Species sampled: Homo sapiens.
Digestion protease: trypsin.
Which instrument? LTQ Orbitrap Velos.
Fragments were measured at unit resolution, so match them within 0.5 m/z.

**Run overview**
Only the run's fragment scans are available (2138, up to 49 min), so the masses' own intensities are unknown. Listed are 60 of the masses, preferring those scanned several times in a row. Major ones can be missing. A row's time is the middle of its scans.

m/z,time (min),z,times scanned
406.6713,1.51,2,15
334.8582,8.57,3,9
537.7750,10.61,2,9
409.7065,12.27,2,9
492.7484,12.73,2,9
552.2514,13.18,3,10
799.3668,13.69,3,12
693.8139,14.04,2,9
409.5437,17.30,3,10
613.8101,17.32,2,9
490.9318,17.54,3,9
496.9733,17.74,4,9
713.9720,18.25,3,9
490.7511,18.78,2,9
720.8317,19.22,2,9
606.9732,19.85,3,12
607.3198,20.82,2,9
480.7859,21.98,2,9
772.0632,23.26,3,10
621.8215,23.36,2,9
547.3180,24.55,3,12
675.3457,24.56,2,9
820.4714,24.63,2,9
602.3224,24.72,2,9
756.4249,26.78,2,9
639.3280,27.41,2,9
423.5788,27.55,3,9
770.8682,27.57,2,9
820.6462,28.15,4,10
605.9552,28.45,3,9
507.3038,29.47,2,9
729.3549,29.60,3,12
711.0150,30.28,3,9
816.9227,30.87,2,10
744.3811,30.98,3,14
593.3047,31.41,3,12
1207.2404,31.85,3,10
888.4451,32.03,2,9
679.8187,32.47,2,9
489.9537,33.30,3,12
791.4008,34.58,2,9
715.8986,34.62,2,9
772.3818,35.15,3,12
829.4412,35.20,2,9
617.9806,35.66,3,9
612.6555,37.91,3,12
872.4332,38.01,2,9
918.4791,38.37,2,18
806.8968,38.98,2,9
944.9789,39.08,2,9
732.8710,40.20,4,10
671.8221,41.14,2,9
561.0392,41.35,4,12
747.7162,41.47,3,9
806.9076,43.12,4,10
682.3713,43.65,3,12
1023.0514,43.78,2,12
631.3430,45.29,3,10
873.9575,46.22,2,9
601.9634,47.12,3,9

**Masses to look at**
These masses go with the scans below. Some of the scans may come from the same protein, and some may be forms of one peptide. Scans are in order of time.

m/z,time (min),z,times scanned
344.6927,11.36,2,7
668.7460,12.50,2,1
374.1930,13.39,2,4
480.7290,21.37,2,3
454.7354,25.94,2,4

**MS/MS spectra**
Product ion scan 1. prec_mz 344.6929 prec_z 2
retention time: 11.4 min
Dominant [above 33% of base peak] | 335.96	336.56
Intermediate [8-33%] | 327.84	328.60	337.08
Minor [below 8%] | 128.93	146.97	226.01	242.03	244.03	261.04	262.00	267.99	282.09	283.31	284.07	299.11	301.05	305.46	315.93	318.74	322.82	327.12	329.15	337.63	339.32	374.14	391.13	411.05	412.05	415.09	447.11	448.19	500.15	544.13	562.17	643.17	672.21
Proposed sequence: QLGAGSR 45%; alternatively something unlisted 55%
Interpreted peaks: p-H2O++ at 335.96, p-NH3++ at 336.56, y5 at 447.11, y2-H2O at 244.03, y5 M+1 at 448.19

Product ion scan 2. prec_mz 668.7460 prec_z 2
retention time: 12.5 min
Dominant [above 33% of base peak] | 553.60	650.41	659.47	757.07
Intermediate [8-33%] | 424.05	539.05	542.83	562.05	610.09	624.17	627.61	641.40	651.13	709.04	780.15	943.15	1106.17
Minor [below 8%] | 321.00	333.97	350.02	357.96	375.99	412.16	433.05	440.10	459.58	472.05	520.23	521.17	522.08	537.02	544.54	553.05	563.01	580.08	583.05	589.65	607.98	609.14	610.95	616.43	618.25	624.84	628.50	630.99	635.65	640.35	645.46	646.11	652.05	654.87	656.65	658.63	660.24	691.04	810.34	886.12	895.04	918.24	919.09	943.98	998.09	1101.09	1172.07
Proposed sequence: ETYGEM(+15.99)ADCCAK 99%
Interpreted peaks: p-H2O++ at 659.47, y10++ at 553.60, y7 at 757.07, y9 at 943.15, y6 at 610.09, b5-H2O at 562.05, b6-H2O at 709.04, y5 at 539.05, b7-H2O at 780.15, y4 at 424.05, y10 at 1106.17, y8 at 886.12, b3-H2O at 375.99, b9-H2O at 998.09, y3 at 321.00, b4-H2O at 433.05, y9++ at 472.05, y5-NH3 at 522.08, b10-H2O at 1101.09, y6 M+1 at 610.95, b5-H2O M+1 at 563.01, y9 M+1 at 943.98, b5 at 580.08

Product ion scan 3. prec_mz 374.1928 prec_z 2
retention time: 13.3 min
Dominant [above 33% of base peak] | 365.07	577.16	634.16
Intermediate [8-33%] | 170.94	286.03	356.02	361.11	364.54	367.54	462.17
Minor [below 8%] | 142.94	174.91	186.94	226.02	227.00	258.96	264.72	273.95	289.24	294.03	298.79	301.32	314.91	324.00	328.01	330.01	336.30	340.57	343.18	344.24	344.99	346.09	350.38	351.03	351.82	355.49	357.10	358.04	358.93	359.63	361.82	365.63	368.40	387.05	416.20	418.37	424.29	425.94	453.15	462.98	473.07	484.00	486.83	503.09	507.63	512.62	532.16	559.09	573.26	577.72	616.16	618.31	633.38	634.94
Proposed sequence: unassigned

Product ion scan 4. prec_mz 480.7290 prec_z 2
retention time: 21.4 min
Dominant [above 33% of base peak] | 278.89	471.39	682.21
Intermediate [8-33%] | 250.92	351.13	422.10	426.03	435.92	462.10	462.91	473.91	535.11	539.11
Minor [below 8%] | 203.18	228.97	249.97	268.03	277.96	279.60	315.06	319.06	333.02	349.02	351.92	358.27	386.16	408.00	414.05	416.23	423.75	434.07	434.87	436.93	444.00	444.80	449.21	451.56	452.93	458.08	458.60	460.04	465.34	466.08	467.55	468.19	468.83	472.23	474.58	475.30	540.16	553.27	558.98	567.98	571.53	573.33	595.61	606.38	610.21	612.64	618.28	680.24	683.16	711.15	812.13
Proposed sequence: DYFIATCK 98%
Interpreted peaks: y6 at 682.21, p-H2O++ at 471.39, b2 at 278.89, a2 at 250.92, y5 at 535.11, b3 at 426.03, y4 at 422.10, b4 at 539.11, y3 at 351.13, b5 at 610.21, b3-H2O at 408.00, y6 M+1 at 683.16, b6 at 711.15, y2 at 249.97, b4 M+1 at 540.16, y3-H2O at 333.02

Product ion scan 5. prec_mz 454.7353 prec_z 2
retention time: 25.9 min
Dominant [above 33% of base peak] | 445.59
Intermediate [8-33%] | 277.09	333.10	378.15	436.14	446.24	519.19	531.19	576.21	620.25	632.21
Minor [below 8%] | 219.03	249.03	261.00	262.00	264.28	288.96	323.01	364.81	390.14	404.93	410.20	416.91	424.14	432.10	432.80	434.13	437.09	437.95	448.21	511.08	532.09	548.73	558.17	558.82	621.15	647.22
Proposed sequence: SSASMAKAR 45%; alternatively something unlisted 55%
Interpreted peaks: p-H2O++ at 445.59, b4 at 333.10, a5 at 436.14, y5 at 576.21

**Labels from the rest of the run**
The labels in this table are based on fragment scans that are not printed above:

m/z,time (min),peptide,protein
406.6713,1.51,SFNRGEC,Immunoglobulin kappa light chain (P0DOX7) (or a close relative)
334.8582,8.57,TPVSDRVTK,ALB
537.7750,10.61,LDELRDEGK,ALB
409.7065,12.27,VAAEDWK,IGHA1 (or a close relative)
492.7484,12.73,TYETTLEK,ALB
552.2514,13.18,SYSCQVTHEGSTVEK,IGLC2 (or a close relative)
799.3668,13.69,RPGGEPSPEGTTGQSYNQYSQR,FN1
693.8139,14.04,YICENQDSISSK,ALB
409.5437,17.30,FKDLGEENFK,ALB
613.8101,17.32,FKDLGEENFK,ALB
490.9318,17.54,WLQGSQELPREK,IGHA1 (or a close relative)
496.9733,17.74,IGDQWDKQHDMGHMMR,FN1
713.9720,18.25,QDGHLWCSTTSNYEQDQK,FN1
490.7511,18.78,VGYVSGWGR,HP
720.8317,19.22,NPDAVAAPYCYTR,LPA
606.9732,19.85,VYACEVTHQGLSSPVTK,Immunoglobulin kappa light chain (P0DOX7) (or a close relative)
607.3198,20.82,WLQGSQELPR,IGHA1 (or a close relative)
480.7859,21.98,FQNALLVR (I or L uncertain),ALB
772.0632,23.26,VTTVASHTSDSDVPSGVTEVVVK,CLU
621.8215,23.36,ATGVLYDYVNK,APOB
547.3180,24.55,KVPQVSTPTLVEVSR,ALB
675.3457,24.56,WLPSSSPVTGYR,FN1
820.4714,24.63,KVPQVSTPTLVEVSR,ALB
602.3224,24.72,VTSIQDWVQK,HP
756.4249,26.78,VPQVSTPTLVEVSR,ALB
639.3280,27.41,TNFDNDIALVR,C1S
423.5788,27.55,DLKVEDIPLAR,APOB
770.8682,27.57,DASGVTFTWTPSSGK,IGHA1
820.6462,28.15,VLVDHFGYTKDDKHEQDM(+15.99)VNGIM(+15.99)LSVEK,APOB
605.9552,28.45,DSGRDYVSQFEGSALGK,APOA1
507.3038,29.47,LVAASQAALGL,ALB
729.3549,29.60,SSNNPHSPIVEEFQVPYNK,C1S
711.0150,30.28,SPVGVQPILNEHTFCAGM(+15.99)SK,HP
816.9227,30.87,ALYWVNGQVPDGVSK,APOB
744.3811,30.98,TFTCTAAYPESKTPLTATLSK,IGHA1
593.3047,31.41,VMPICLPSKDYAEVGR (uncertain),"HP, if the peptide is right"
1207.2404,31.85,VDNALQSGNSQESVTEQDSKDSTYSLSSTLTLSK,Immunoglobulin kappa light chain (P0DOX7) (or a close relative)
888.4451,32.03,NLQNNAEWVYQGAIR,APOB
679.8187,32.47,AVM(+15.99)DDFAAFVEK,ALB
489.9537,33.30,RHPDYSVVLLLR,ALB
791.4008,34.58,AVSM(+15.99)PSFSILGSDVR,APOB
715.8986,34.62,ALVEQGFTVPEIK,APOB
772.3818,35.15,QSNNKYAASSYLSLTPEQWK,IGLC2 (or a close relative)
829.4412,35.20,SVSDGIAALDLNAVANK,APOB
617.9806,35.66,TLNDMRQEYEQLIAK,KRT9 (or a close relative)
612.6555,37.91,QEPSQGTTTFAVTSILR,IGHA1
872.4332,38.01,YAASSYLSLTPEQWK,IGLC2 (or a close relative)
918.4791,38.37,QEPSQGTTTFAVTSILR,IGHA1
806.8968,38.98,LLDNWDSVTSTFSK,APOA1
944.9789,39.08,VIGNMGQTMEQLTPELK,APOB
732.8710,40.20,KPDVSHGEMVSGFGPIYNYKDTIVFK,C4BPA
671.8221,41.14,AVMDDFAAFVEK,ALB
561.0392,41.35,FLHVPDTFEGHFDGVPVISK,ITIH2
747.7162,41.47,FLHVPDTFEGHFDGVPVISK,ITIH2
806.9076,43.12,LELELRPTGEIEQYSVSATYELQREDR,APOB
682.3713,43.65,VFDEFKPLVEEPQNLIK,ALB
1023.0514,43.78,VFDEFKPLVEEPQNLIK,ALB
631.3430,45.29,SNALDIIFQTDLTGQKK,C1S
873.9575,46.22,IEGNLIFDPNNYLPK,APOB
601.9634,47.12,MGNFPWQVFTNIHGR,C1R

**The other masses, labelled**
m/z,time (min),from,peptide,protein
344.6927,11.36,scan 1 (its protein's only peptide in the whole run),QLGAGSR (only a guess),"PLGLA (or a close relative), if the peptide is right (rests on one peptide)"
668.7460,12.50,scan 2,ETYGEM(+15.99)ADCCAK,ALB
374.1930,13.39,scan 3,unknown,-
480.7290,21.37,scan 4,DYFIATCK,C1R
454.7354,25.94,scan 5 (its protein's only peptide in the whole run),SSASMAKAR (only a guess),"OR4K15, if the peptide is right (rests on one peptide)"